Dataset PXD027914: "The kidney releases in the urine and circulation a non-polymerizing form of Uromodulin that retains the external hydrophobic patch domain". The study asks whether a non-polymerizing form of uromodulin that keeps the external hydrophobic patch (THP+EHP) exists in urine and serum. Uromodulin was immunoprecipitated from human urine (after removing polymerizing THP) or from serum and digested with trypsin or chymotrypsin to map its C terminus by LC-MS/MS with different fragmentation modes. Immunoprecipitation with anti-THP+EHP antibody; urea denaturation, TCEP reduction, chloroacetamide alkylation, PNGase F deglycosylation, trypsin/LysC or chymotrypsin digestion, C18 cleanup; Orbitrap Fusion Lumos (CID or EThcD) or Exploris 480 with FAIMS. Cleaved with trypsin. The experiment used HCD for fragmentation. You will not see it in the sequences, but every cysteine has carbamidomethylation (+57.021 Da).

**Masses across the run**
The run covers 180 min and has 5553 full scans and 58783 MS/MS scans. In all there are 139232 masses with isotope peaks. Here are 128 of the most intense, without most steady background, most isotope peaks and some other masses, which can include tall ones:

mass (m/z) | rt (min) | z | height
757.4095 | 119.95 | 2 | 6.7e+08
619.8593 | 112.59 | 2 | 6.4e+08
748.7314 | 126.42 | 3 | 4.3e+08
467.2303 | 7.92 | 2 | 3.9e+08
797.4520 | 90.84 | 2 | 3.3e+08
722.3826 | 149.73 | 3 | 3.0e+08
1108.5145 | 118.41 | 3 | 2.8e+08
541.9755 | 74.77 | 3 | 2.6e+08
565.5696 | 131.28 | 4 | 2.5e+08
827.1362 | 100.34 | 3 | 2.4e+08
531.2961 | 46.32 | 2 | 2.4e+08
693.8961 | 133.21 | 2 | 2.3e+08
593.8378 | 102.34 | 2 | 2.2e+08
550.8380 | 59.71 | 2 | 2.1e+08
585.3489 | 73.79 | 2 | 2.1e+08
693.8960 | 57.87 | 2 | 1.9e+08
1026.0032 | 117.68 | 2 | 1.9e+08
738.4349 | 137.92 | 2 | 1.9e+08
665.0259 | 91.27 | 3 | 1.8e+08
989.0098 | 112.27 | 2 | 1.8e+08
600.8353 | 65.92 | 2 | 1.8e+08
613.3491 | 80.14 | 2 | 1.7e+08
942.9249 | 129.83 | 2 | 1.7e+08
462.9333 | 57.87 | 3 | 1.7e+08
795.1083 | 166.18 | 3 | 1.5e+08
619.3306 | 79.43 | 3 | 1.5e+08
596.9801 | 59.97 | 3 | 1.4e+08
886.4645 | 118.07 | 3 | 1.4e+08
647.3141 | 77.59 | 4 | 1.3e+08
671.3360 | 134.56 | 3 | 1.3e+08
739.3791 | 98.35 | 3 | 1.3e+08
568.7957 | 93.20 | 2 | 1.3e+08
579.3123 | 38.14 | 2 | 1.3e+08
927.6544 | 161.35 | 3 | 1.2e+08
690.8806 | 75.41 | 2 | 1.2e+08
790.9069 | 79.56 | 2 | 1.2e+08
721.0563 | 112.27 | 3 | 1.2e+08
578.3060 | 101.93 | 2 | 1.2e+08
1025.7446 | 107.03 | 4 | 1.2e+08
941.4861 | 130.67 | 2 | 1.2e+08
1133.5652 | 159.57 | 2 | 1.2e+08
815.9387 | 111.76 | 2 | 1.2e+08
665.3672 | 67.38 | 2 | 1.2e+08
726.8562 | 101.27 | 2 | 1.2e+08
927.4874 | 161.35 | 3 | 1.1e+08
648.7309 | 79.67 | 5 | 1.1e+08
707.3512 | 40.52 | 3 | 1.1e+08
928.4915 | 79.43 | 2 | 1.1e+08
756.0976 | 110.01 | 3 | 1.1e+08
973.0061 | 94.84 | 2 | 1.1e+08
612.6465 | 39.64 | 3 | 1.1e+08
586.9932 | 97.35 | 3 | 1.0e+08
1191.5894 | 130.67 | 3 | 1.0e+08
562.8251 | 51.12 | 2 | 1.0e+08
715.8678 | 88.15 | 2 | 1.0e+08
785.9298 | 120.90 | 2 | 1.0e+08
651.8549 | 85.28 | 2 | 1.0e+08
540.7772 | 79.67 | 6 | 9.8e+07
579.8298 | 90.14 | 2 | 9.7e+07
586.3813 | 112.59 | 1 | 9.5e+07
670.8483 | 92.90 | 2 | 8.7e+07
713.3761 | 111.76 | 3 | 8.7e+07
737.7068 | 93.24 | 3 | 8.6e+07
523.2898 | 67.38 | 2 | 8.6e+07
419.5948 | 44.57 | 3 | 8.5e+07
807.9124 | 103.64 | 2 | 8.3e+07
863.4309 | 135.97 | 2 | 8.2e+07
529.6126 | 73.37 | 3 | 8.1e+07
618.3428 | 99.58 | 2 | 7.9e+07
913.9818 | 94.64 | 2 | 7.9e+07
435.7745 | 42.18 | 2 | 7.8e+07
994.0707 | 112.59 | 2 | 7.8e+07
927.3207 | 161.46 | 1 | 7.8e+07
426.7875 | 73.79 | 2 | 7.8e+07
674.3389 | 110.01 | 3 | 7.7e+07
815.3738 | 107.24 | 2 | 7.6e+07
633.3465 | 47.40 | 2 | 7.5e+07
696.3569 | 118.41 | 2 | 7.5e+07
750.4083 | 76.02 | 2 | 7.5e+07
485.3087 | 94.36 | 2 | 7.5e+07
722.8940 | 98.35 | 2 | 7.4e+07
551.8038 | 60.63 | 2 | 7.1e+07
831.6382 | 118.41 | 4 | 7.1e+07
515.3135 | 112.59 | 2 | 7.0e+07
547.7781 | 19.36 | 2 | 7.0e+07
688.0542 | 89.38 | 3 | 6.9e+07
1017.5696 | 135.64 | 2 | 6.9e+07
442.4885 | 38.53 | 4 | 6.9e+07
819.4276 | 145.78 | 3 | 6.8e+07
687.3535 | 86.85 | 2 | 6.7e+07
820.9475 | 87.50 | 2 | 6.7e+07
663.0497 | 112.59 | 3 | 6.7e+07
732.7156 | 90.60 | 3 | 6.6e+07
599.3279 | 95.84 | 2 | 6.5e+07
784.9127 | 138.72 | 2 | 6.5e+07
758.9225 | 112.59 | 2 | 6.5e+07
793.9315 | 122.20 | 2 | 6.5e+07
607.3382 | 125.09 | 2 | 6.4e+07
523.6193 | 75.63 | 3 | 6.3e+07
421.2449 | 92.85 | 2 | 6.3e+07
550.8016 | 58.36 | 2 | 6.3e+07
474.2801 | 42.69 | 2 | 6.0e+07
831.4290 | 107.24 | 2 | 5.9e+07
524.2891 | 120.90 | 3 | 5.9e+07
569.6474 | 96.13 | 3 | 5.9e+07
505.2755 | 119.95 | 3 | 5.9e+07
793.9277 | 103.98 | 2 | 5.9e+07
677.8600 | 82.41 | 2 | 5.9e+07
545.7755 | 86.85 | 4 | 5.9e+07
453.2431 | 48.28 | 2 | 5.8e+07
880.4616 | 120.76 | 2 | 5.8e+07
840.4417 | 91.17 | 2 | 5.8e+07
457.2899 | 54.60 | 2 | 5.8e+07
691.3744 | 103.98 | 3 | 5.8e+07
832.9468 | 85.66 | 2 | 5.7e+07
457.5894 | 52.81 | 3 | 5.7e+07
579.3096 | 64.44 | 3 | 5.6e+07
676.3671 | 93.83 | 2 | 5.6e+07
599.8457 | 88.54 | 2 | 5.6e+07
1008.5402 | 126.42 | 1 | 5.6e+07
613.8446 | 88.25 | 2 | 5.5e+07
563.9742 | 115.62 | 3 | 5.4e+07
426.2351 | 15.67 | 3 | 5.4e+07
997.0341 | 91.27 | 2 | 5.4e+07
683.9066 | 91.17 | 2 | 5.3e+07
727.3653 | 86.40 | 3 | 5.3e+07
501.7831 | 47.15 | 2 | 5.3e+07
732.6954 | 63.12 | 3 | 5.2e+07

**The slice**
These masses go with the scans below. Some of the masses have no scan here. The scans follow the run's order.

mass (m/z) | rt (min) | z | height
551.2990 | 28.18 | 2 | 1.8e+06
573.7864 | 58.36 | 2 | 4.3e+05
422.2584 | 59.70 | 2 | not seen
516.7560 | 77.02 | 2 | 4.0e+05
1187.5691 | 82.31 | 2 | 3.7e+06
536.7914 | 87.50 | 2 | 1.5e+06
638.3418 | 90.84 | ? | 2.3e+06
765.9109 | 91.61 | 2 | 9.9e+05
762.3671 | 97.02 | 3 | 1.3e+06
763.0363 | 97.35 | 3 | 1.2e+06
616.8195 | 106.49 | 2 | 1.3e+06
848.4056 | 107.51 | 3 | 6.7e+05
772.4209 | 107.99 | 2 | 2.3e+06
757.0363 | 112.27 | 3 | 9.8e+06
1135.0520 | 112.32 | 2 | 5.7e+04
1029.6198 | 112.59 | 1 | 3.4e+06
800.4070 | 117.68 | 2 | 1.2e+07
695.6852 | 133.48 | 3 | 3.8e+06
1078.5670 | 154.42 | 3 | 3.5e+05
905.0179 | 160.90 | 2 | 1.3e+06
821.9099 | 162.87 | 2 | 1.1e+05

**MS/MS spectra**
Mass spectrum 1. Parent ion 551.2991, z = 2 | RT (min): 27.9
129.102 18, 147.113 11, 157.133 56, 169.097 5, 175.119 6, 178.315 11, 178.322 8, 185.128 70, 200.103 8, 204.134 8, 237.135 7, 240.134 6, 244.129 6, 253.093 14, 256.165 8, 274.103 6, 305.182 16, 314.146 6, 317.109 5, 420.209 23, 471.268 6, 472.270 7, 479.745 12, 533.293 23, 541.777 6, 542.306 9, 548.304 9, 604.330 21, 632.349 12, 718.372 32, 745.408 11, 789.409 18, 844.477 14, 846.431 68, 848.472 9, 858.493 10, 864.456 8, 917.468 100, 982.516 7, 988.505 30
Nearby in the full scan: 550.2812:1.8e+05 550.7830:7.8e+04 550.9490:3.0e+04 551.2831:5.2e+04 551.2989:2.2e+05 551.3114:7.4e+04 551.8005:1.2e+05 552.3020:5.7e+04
Identified fragments: 147.11 [y_1], 204.13 [y_2], 305.18 [y_3], 420.21 [y_4], 533.29 [y_5], 604.33 [y_6], 718.37 [y_7], 789.41 [y_8], 846.43 [y_9], 917.47 [y_10], 988.51 [y_11], 185.13 [b_2], 256.17 [b_3], 129.10 [y_1-H2O], 157.13 [a_2], 200.10 [AAG internal], 274.10 [DTG internal], 314.15 [AGAN internal]
Possible sequences:
- LAAGANALDTGK	firm

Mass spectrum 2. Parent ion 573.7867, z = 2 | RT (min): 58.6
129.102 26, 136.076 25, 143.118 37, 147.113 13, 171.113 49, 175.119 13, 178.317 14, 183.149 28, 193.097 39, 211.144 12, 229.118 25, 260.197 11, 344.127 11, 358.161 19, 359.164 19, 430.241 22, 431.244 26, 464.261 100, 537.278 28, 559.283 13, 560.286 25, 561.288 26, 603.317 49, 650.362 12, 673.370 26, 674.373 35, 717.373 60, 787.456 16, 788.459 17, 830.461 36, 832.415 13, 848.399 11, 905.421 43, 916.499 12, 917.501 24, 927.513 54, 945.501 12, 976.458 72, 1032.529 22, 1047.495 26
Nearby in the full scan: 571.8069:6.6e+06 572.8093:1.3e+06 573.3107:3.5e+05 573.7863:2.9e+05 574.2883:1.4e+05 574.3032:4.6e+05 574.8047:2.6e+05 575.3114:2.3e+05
Identified fragments: 147.11 [y_1], 260.20 [y_2], 603.32 [y_5], 848.40 [y_7], 905.42 [y_8], 976.46 [y_9], 1047.50 [y_10], 171.11 [b_2], 129.10 [y_1-H2O], 143.12 [a_2], 344.13 [PMD internal]
Possible sequences:
- VAAGMNPMDLK	firm

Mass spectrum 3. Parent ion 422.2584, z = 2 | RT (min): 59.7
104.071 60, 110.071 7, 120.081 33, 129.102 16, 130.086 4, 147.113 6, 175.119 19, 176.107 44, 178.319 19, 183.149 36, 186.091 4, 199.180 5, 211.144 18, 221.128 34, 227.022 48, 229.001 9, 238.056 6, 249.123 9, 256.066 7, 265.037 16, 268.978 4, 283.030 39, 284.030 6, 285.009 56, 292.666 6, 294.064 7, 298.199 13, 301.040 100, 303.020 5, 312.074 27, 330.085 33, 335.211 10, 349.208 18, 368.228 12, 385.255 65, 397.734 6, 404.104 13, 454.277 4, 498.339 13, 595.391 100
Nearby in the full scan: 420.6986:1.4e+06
Identified fragments: 175.12 [y_1], 385.26 [y_3], 498.34 [y_4], 595.39 [y_5], 298.20 [y_5^2], 249.12 [b_2], 368.23 [y_3-NH3], 221.13 [a_2], 120.08 [F immonium]
Possible sequences:
- FTPLPLR	good

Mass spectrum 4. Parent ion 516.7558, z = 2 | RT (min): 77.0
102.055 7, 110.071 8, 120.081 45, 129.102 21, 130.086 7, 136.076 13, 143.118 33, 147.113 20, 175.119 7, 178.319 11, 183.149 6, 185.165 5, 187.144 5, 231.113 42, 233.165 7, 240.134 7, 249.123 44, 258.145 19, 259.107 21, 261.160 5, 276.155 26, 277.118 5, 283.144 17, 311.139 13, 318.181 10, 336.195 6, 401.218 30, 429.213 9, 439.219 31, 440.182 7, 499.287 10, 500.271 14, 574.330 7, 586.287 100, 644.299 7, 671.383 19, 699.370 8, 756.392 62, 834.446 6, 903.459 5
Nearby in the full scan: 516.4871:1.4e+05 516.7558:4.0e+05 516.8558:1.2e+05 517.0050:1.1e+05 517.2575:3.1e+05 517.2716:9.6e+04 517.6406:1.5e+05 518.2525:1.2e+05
Identified fragments: 147.11 [y_1], 276.16 [y_2], 439.22 [y_3], 586.29 [y_4], 699.37 [y_5], 756.39 [y_6], 903.46 [y_7], 277.12 [b_2], 129.10 [y_1-H2O], 130.09 [y_1-NH3], 258.15 [y_2-H2O], 259.11 [b_2-H2O], 429.21 [b_4-H2O], 102.06 [a_1], 249.12 [a_2], 233.17 [IF-CO internal], 261.16 [IF internal], 283.14 [FY-CO internal], 311.14 [FY internal], 318.18 [FGI internal], 440.18 [FYE internal], 120.08 [F immonium], 136.08 [Y immonium]
Possible sequences:
- EFGIFYEK	firm

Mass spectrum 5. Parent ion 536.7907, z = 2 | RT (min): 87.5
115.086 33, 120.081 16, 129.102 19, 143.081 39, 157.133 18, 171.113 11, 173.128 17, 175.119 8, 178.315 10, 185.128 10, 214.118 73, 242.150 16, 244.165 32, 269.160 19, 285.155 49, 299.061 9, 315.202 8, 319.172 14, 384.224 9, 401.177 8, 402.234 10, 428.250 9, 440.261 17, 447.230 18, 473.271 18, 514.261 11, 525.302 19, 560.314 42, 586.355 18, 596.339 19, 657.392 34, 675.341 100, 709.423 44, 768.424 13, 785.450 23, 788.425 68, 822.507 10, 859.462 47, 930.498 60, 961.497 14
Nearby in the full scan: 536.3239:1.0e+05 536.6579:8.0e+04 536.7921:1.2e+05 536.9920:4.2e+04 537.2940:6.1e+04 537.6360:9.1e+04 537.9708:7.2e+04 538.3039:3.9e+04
Identified fragments: 175.12 [y_1], 319.17 [y_3], 447.23 [y_4], 560.31 [y_5], 675.34 [y_6], 788.43 [y_7], 859.46 [y_8], 930.50 [y_9], 143.08 [b_1], 214.12 [b_2], 285.16 [b_3], 115.09 [a_1], 157.13 [AL-CO internal], 185.13 [AL internal], 242.15 [LQ internal]
Possible sequences:
- (+43.01)-VAALDLQSGR	good

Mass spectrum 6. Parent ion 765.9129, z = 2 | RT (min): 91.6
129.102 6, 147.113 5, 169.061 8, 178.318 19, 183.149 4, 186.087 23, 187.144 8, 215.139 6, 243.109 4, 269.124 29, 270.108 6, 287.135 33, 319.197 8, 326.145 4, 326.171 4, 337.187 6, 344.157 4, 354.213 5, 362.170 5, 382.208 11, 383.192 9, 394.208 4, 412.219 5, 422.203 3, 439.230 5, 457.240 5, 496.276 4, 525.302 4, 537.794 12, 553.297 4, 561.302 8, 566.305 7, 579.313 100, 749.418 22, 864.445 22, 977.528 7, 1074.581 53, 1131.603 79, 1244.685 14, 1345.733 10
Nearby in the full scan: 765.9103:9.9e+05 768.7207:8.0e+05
Identified fragments: 147.11 [y_1], 319.20 [y_3], 579.31 [y_5], 749.42 [y_7], 864.45 [y_8], 977.53 [y_9], 1074.58 [y_10], 537.79 [y_10^2], 1131.60 [y_11], 566.31 [y_11^2], 1244.69 [y_12], 1345.73 [y_13], 186.09 [b_2], 287.14 [b_3], 457.24 [b_5], 129.10 [y_1-H2O], 561.30 [y_5-H2O], 169.06 [b_2-NH3], 269.12 [b_3-H2O], 270.11 [b_3-NH3], 382.21 [b_4-H2O], 383.19 [b_4-NH3], 439.23 [b_5-H2O], 187.14 [TL-CO internal], 215.14 [TL internal], 326.17 [PLD internal], 344.16 [PYT-H2O internal], 362.17 [PYT internal], 496.28 [PLDGI internal]
Possible sequences:
- GQTLGPLDGIPYTAK	firm

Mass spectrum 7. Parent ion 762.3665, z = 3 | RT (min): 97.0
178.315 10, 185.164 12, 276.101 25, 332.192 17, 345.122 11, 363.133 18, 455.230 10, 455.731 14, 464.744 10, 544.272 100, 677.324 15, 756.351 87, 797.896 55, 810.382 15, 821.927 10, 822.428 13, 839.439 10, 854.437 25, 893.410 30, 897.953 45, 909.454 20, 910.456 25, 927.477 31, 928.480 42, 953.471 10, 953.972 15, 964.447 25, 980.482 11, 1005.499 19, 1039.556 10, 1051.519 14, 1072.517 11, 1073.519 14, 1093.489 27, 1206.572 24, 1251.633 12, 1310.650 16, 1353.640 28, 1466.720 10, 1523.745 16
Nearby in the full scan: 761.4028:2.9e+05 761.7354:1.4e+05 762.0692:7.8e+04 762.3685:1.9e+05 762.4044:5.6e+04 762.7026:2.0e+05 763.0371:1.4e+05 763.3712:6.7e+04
Identified fragments: 332.19 [y_3], 544.27 [y_5], 756.35 [y_7], 893.41 [y_8], 964.45 [y_9], 1093.49 [y_10], 1206.57 [y_11], 1353.64 [y_12], 677.32 [y_12^2], 1466.72 [y_13], 1523.75 [y_14], 797.90 [y_15^2], 854.44 [y_16^2], 897.95 [y_17^2], 1005.50 [y_19^2], 276.10 [b_3], 363.13 [b_4], 953.47 [y_18-NH3^2], 345.12 [b_4-H2O], 953.97 [y_18-NH3^2 M+1]
Possible sequences:
- AGM(+15.99)SQSLAGLFLEAHPDPDNAK	firm

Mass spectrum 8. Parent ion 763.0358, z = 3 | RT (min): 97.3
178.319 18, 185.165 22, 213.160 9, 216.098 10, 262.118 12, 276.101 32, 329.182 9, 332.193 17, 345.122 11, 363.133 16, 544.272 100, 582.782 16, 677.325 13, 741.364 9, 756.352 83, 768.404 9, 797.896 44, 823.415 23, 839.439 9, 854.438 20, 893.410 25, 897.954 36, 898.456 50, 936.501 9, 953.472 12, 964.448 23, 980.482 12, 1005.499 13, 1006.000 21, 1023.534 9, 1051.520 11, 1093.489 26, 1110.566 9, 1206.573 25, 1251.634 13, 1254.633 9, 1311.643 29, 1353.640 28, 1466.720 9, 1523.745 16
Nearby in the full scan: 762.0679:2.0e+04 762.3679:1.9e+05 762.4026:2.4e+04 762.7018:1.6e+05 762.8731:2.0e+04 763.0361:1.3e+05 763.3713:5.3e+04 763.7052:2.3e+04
Identified fragments: 332.19 [y_3], 544.27 [y_5], 756.35 [y_7], 893.41 [y_8], 964.45 [y_9], 1093.49 [y_10], 1206.57 [y_11], 1353.64 [y_12], 677.33 [y_12^2], 1466.72 [y_13], 1523.75 [y_14], 797.90 [y_15^2], 854.44 [y_16^2], 897.95 [y_17^2], 1005.50 [y_19^2], 276.10 [b_3], 363.13 [b_4], 953.47 [y_18-NH3^2], 345.12 [b_4-H2O], 216.10 [SQ internal], 329.18 [QSL internal], 898.46 [y_17^2 M+1], 1006.00 [y_19^2 M+1]
Possible sequences:
- AGM(+15.99)SQSLAGLFLEAHPDPDNAK at M+2	firm

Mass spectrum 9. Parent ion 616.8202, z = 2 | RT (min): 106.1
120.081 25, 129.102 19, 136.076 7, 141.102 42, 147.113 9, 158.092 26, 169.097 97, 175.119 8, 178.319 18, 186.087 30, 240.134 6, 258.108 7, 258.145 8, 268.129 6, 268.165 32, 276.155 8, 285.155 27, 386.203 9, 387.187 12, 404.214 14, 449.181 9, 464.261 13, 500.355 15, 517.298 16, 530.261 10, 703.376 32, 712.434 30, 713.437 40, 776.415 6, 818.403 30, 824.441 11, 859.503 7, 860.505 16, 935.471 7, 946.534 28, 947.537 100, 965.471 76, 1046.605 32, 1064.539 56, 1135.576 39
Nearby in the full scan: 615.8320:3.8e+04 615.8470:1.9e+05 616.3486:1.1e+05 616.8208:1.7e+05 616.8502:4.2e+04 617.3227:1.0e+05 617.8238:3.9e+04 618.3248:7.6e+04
Identified fragments: 147.11 [y_1], 276.16 [y_2], 404.21 [y_3], 517.30 [y_4], 703.38 [y_5], 818.40 [y_6], 965.47 [y_7], 1064.54 [y_8], 1135.58 [y_9], 169.10 [b_2], 268.17 [b_3], 530.26 [b_5], 129.10 [y_1-H2O], 258.15 [y_2-H2O], 386.20 [y_3-H2O], 387.19 [y_3-NH3], 141.10 [a_2], 258.11 [QE internal], 449.18 [FDW internal], 120.08 [F immonium]
Possible sequences:
- PAVFDWLQEK	firm

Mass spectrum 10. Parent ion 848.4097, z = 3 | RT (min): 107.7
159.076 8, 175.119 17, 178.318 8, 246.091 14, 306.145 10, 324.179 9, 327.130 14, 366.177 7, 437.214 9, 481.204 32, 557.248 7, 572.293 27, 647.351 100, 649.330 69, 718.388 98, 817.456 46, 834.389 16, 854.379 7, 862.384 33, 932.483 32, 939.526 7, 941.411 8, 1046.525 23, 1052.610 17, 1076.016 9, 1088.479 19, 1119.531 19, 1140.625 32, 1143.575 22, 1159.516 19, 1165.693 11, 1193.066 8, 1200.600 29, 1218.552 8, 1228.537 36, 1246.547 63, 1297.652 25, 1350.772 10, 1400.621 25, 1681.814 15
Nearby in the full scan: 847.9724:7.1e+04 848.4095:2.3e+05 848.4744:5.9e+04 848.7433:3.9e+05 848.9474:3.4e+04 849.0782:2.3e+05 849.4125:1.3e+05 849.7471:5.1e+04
Identified fragments: 175.12 [y_1], 437.21 [y_3], 647.35 [y_5], 324.18 [y_5^2], 718.39 [y_6], 817.46 [y_7], 932.48 [y_8], 1046.53 [y_9], 1143.58 [y_10], 572.29 [y_10^2], 1200.60 [y_11], 1297.65 [y_12], 649.33 [y_12^2], 1681.81 [y_16], 1076.02 [y_20^2], 1119.53 [y_21^2], 1193.07 [y_22^2], 159.08 [b_2], 306.15 [b_3], 862.38 [b_8], 1088.48 [b_10], 1159.52 [b_11], 1246.55 [b_12], 1400.62 [b_14], 1228.54 [b_12-H2O], 834.39 [a_8], 1218.55 [a_12], 327.13 [PND internal], 366.18 [PGPN internal], 481.20 [PGPND internal]
Possible sequences:
- SAFSFQGHPEASPGPNDVAPLFDR	good

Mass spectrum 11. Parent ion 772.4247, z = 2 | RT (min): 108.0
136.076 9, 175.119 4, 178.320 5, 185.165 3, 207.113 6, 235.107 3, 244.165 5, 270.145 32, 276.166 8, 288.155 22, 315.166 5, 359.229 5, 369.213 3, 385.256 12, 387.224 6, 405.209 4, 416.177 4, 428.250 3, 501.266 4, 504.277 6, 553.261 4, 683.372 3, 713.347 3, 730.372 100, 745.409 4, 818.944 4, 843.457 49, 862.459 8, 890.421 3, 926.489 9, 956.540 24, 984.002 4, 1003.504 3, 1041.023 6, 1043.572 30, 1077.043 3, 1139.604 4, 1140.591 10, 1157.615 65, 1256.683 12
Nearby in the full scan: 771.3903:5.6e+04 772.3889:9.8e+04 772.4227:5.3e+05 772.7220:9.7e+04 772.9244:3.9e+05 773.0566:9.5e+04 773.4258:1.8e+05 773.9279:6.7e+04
Identified fragments: 175.12 [y_1], 276.17 [y_2], 405.21 [y_3], 504.28 [y_4], 730.37 [y_6], 843.46 [y_7], 956.54 [y_8], 1043.57 [y_9], 1157.62 [y_10], 1256.68 [y_11], 288.16 [b_3], 387.22 [b_4], 501.27 [b_5], 713.35 [y_6-NH3], 1139.60 [y_10-H2O], 1140.59 [y_10-NH3], 270.15 [b_3-H2O], 369.21 [b_4-H2O], 683.37 [b_7-H2O], 359.23 [a_4], 315.17 [NSL internal], 428.25 [NSLL internal]
Possible sequences:
- SSLVNSLLPEVETR	good

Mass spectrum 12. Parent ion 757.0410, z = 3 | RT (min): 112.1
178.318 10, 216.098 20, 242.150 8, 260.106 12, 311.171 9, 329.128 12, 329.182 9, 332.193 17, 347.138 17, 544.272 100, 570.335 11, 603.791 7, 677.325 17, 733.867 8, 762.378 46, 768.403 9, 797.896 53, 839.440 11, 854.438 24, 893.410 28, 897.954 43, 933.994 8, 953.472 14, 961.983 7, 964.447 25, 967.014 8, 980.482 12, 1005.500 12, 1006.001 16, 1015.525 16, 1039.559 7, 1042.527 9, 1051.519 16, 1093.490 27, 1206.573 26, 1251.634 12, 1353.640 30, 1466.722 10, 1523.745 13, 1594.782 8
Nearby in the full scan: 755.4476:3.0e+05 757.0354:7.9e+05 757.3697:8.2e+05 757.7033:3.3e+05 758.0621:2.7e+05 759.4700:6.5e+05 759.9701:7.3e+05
Compared with scan 7, this peptide measures about 15.98 Da lighter. Recurring here: scan 7's y_12, y_12^2, y_13, y_14, y_15^2, y_16^2, y_17^2 and y_19^2.
Identified fragments: 332.19 [y_3], 544.27 [y_5], 893.41 [y_8], 964.45 [y_9], 1093.49 [y_10], 1206.57 [y_11], 603.79 [y_11^2], 1353.64 [y_12], 677.33 [y_12^2], 1466.72 [y_13], 733.87 [y_13^2], 1523.75 [y_14], 762.38 [y_14^2], 1594.78 [y_15], 797.90 [y_15^2], 854.44 [y_16^2], 897.95 [y_17^2], 961.98 [y_18^2], 1005.50 [y_19^2], 260.11 [b_3], 347.14 [b_4], 953.47 [y_18-NH3^2], 329.13 [b_4-H2O], 216.10 [SQ internal], 242.15 [LAG internal], 311.17 [QSL-H2O internal], 329.18 [QSL internal], 1006.00 [y_19^2 M+1]
Possible sequences:
- AGMSQSLAGLFLEAHPDPDNAK	good

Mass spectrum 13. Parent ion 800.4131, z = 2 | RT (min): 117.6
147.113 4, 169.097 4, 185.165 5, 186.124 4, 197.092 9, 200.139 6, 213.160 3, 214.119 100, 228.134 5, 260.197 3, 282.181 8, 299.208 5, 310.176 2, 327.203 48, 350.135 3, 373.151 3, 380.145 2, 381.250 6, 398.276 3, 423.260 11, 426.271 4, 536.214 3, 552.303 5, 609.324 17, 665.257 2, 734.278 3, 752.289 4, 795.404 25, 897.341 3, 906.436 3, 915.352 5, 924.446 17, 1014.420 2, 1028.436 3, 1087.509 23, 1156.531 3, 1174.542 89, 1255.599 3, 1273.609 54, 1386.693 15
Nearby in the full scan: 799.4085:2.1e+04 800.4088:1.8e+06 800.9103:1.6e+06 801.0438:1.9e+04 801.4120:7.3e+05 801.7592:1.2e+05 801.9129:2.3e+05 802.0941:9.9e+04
Identified fragments: 147.11 [y_1], 260.20 [y_2], 423.26 [y_3], 552.30 [y_4], 609.32 [y_5], 795.40 [y_6], 924.45 [y_7], 1087.51 [y_8], 1174.54 [y_9], 1273.61 [y_10], 1386.69 [y_11], 214.12 [b_2], 327.20 [b_3], 426.27 [b_4], 906.44 [y_7-H2O], 1156.53 [y_9-H2O], 1255.60 [y_10-H2O], 197.09 [b_2-NH3], 310.18 [b_3-NH3], 186.12 [a_2], 299.21 [a_3], 398.28 [a_4], 185.17 [IV-CO internal], 200.14 [NI-CO internal], 213.16 [IV internal], 228.13 [NI internal], 350.14 [GEY internal], 373.15 [EWG internal], 380.15 [SYE internal], 536.21 [YEWG internal]
Possible sequences:
- VNIVSYEWGEYIK	good

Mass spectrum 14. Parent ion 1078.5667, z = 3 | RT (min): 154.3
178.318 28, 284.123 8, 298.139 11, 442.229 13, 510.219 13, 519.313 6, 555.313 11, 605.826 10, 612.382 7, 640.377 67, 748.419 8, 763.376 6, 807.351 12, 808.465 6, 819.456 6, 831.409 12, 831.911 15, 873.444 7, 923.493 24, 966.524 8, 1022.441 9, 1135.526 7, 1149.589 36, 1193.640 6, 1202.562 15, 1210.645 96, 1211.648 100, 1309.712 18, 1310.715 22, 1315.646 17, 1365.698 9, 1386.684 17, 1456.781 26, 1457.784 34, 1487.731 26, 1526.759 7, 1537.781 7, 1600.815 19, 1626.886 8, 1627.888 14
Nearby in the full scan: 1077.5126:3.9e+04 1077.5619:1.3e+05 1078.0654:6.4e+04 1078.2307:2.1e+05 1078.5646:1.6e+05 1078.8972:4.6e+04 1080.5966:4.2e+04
Identified fragments: 519.31 [y_5], 748.42 [y_7], 819.46 [y_8], 966.52 [y_9], 1210.65 [y_11], 605.83 [y_11^2], 1309.71 [y_12], 1456.78 [y_13], 1626.89 [y_15], 640.38 [b_7], 808.47 [b_9], 923.49 [b_10], 1149.59 [b_12], 831.41 [b_18^2], 612.38 [a_7], 284.12 [PAD internal], 298.14 [EPA internal], 510.22 [PADPE internal], 831.91 [b_18^2 M+1], 1211.65 [y_11 M+1], 1310.72 [y_12 M+1], 1457.78 [y_13 M+1], 1627.89 [y_15 M+1]
Possible sequences:
- KGGQVGIPADPEPAESAGIFVPFFATQALTSK at M+3	good

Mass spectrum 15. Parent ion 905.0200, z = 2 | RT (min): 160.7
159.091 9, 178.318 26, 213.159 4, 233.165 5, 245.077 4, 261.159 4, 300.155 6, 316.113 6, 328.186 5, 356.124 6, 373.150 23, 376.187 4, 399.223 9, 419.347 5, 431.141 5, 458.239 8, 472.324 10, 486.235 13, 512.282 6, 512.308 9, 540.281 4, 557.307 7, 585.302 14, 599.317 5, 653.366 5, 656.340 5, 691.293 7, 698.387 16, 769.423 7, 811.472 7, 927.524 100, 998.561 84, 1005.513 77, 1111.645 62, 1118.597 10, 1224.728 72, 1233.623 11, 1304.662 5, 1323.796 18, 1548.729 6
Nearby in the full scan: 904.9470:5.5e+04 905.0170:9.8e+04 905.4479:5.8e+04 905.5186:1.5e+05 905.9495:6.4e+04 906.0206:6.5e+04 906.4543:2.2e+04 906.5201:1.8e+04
Identified fragments: 472.32 [y_4], 927.52 [y_9], 998.56 [y_10], 1111.65 [y_11], 1224.73 [y_12], 1323.80 [y_13], 373.15 [b_3], 486.24 [b_4], 585.30 [b_5], 698.39 [b_6], 811.47 [b_7], 458.24 [a_4], 557.31 [a_5], 213.16 [LV internal], 300.16 [ADL internal], 328.19 [DLV internal], 399.22 [ADLV internal], 159.09 [W immonium]
Possible sequences:
- WADLVLIAPATADLIAR	fair
- WADLVLIAPATADLLAR	speculative
Leucine and isoleucine cannot be told apart here.
Probable co-eluting peptide: LFDEADIPWSELAFR (2+, m/z 904.95): 261.16 [b_2], 376.19 [b_3], 691.29 [b_6], 1005.51 [y_8], 1118.60 [y_9], 1233.62 [y_10], 1304.66 [y_11], 1548.73 [y_13]

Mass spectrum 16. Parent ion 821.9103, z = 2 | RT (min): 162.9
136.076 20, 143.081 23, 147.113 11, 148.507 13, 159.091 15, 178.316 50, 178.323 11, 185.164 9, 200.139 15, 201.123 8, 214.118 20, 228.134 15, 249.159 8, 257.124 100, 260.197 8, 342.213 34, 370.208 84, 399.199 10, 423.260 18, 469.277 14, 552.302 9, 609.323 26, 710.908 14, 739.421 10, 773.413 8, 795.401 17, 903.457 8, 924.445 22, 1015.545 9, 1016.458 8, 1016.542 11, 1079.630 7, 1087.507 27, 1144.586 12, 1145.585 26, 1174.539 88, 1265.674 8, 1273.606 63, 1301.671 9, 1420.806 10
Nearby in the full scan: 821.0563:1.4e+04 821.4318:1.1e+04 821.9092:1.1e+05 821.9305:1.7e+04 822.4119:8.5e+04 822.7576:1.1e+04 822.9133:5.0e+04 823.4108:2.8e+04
Compared with scan 13, this peptide measures about 42.99 Da heavier. The peaks in common include scan 13's y_3, y_4, y_5, y_6, y_7, y_8, y_9 and y_10. Moved by the same mass: scan 13's b_4 to 469.28.
Identified fragments: 147.11 [y_1], 260.20 [y_2], 423.26 [y_3], 552.30 [y_4], 609.32 [y_5], 795.40 [y_6], 924.45 [y_7], 1087.51 [y_8], 1174.54 [y_9], 1273.61 [y_10], 143.08 [b_1], 257.12 [b_2], 370.21 [b_3], 469.28 [b_4], 342.21 [a_3], 200.14 [NI-CO internal], 228.13 [NI internal], 136.08 [Y immonium], 159.09 [W immonium]
Possible sequences:
- (+43.01)-VNIVSYEWGEYIK	good

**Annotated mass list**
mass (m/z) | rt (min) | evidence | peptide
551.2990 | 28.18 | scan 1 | LAAGANALDTGK
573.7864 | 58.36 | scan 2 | VAAGMNPMDLK
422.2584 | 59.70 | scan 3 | FTPLPLR
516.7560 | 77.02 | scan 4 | EFGIFYEK
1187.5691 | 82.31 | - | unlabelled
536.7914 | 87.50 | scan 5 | (+43.01)-VAALDLQSGR
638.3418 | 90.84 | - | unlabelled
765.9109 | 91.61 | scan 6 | GQTLGPLDGIPYTAK
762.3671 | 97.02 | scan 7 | AGM(+15.99)SQSLAGLFLEAHPDPDNAK
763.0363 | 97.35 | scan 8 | AGM(+15.99)SQSLAGLFLEAHPDPDNAK at M+2
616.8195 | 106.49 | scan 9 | PAVFDWLQEK
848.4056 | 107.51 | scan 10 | SAFSFQGHPEASPGPNDVAPLFDR
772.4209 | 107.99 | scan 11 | SSLVNSLLPEVETR
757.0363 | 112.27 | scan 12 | AGMSQSLAGLFLEAHPDPDNAK
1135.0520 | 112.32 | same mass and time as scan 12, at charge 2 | AGMSQSLAGLFLEAHPDPDNAK
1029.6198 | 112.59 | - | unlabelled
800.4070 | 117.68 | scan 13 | VNIVSYEWGEYIK
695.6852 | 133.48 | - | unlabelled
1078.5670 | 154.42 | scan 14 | KGGQVGIPADPEPAESAGIFVPFFATQALTSK at M+3
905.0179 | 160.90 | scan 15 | WADLVLIAPATADLIAR (I or L uncertain)
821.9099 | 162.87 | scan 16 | (+43.01)-VNIVSYEWGEYIK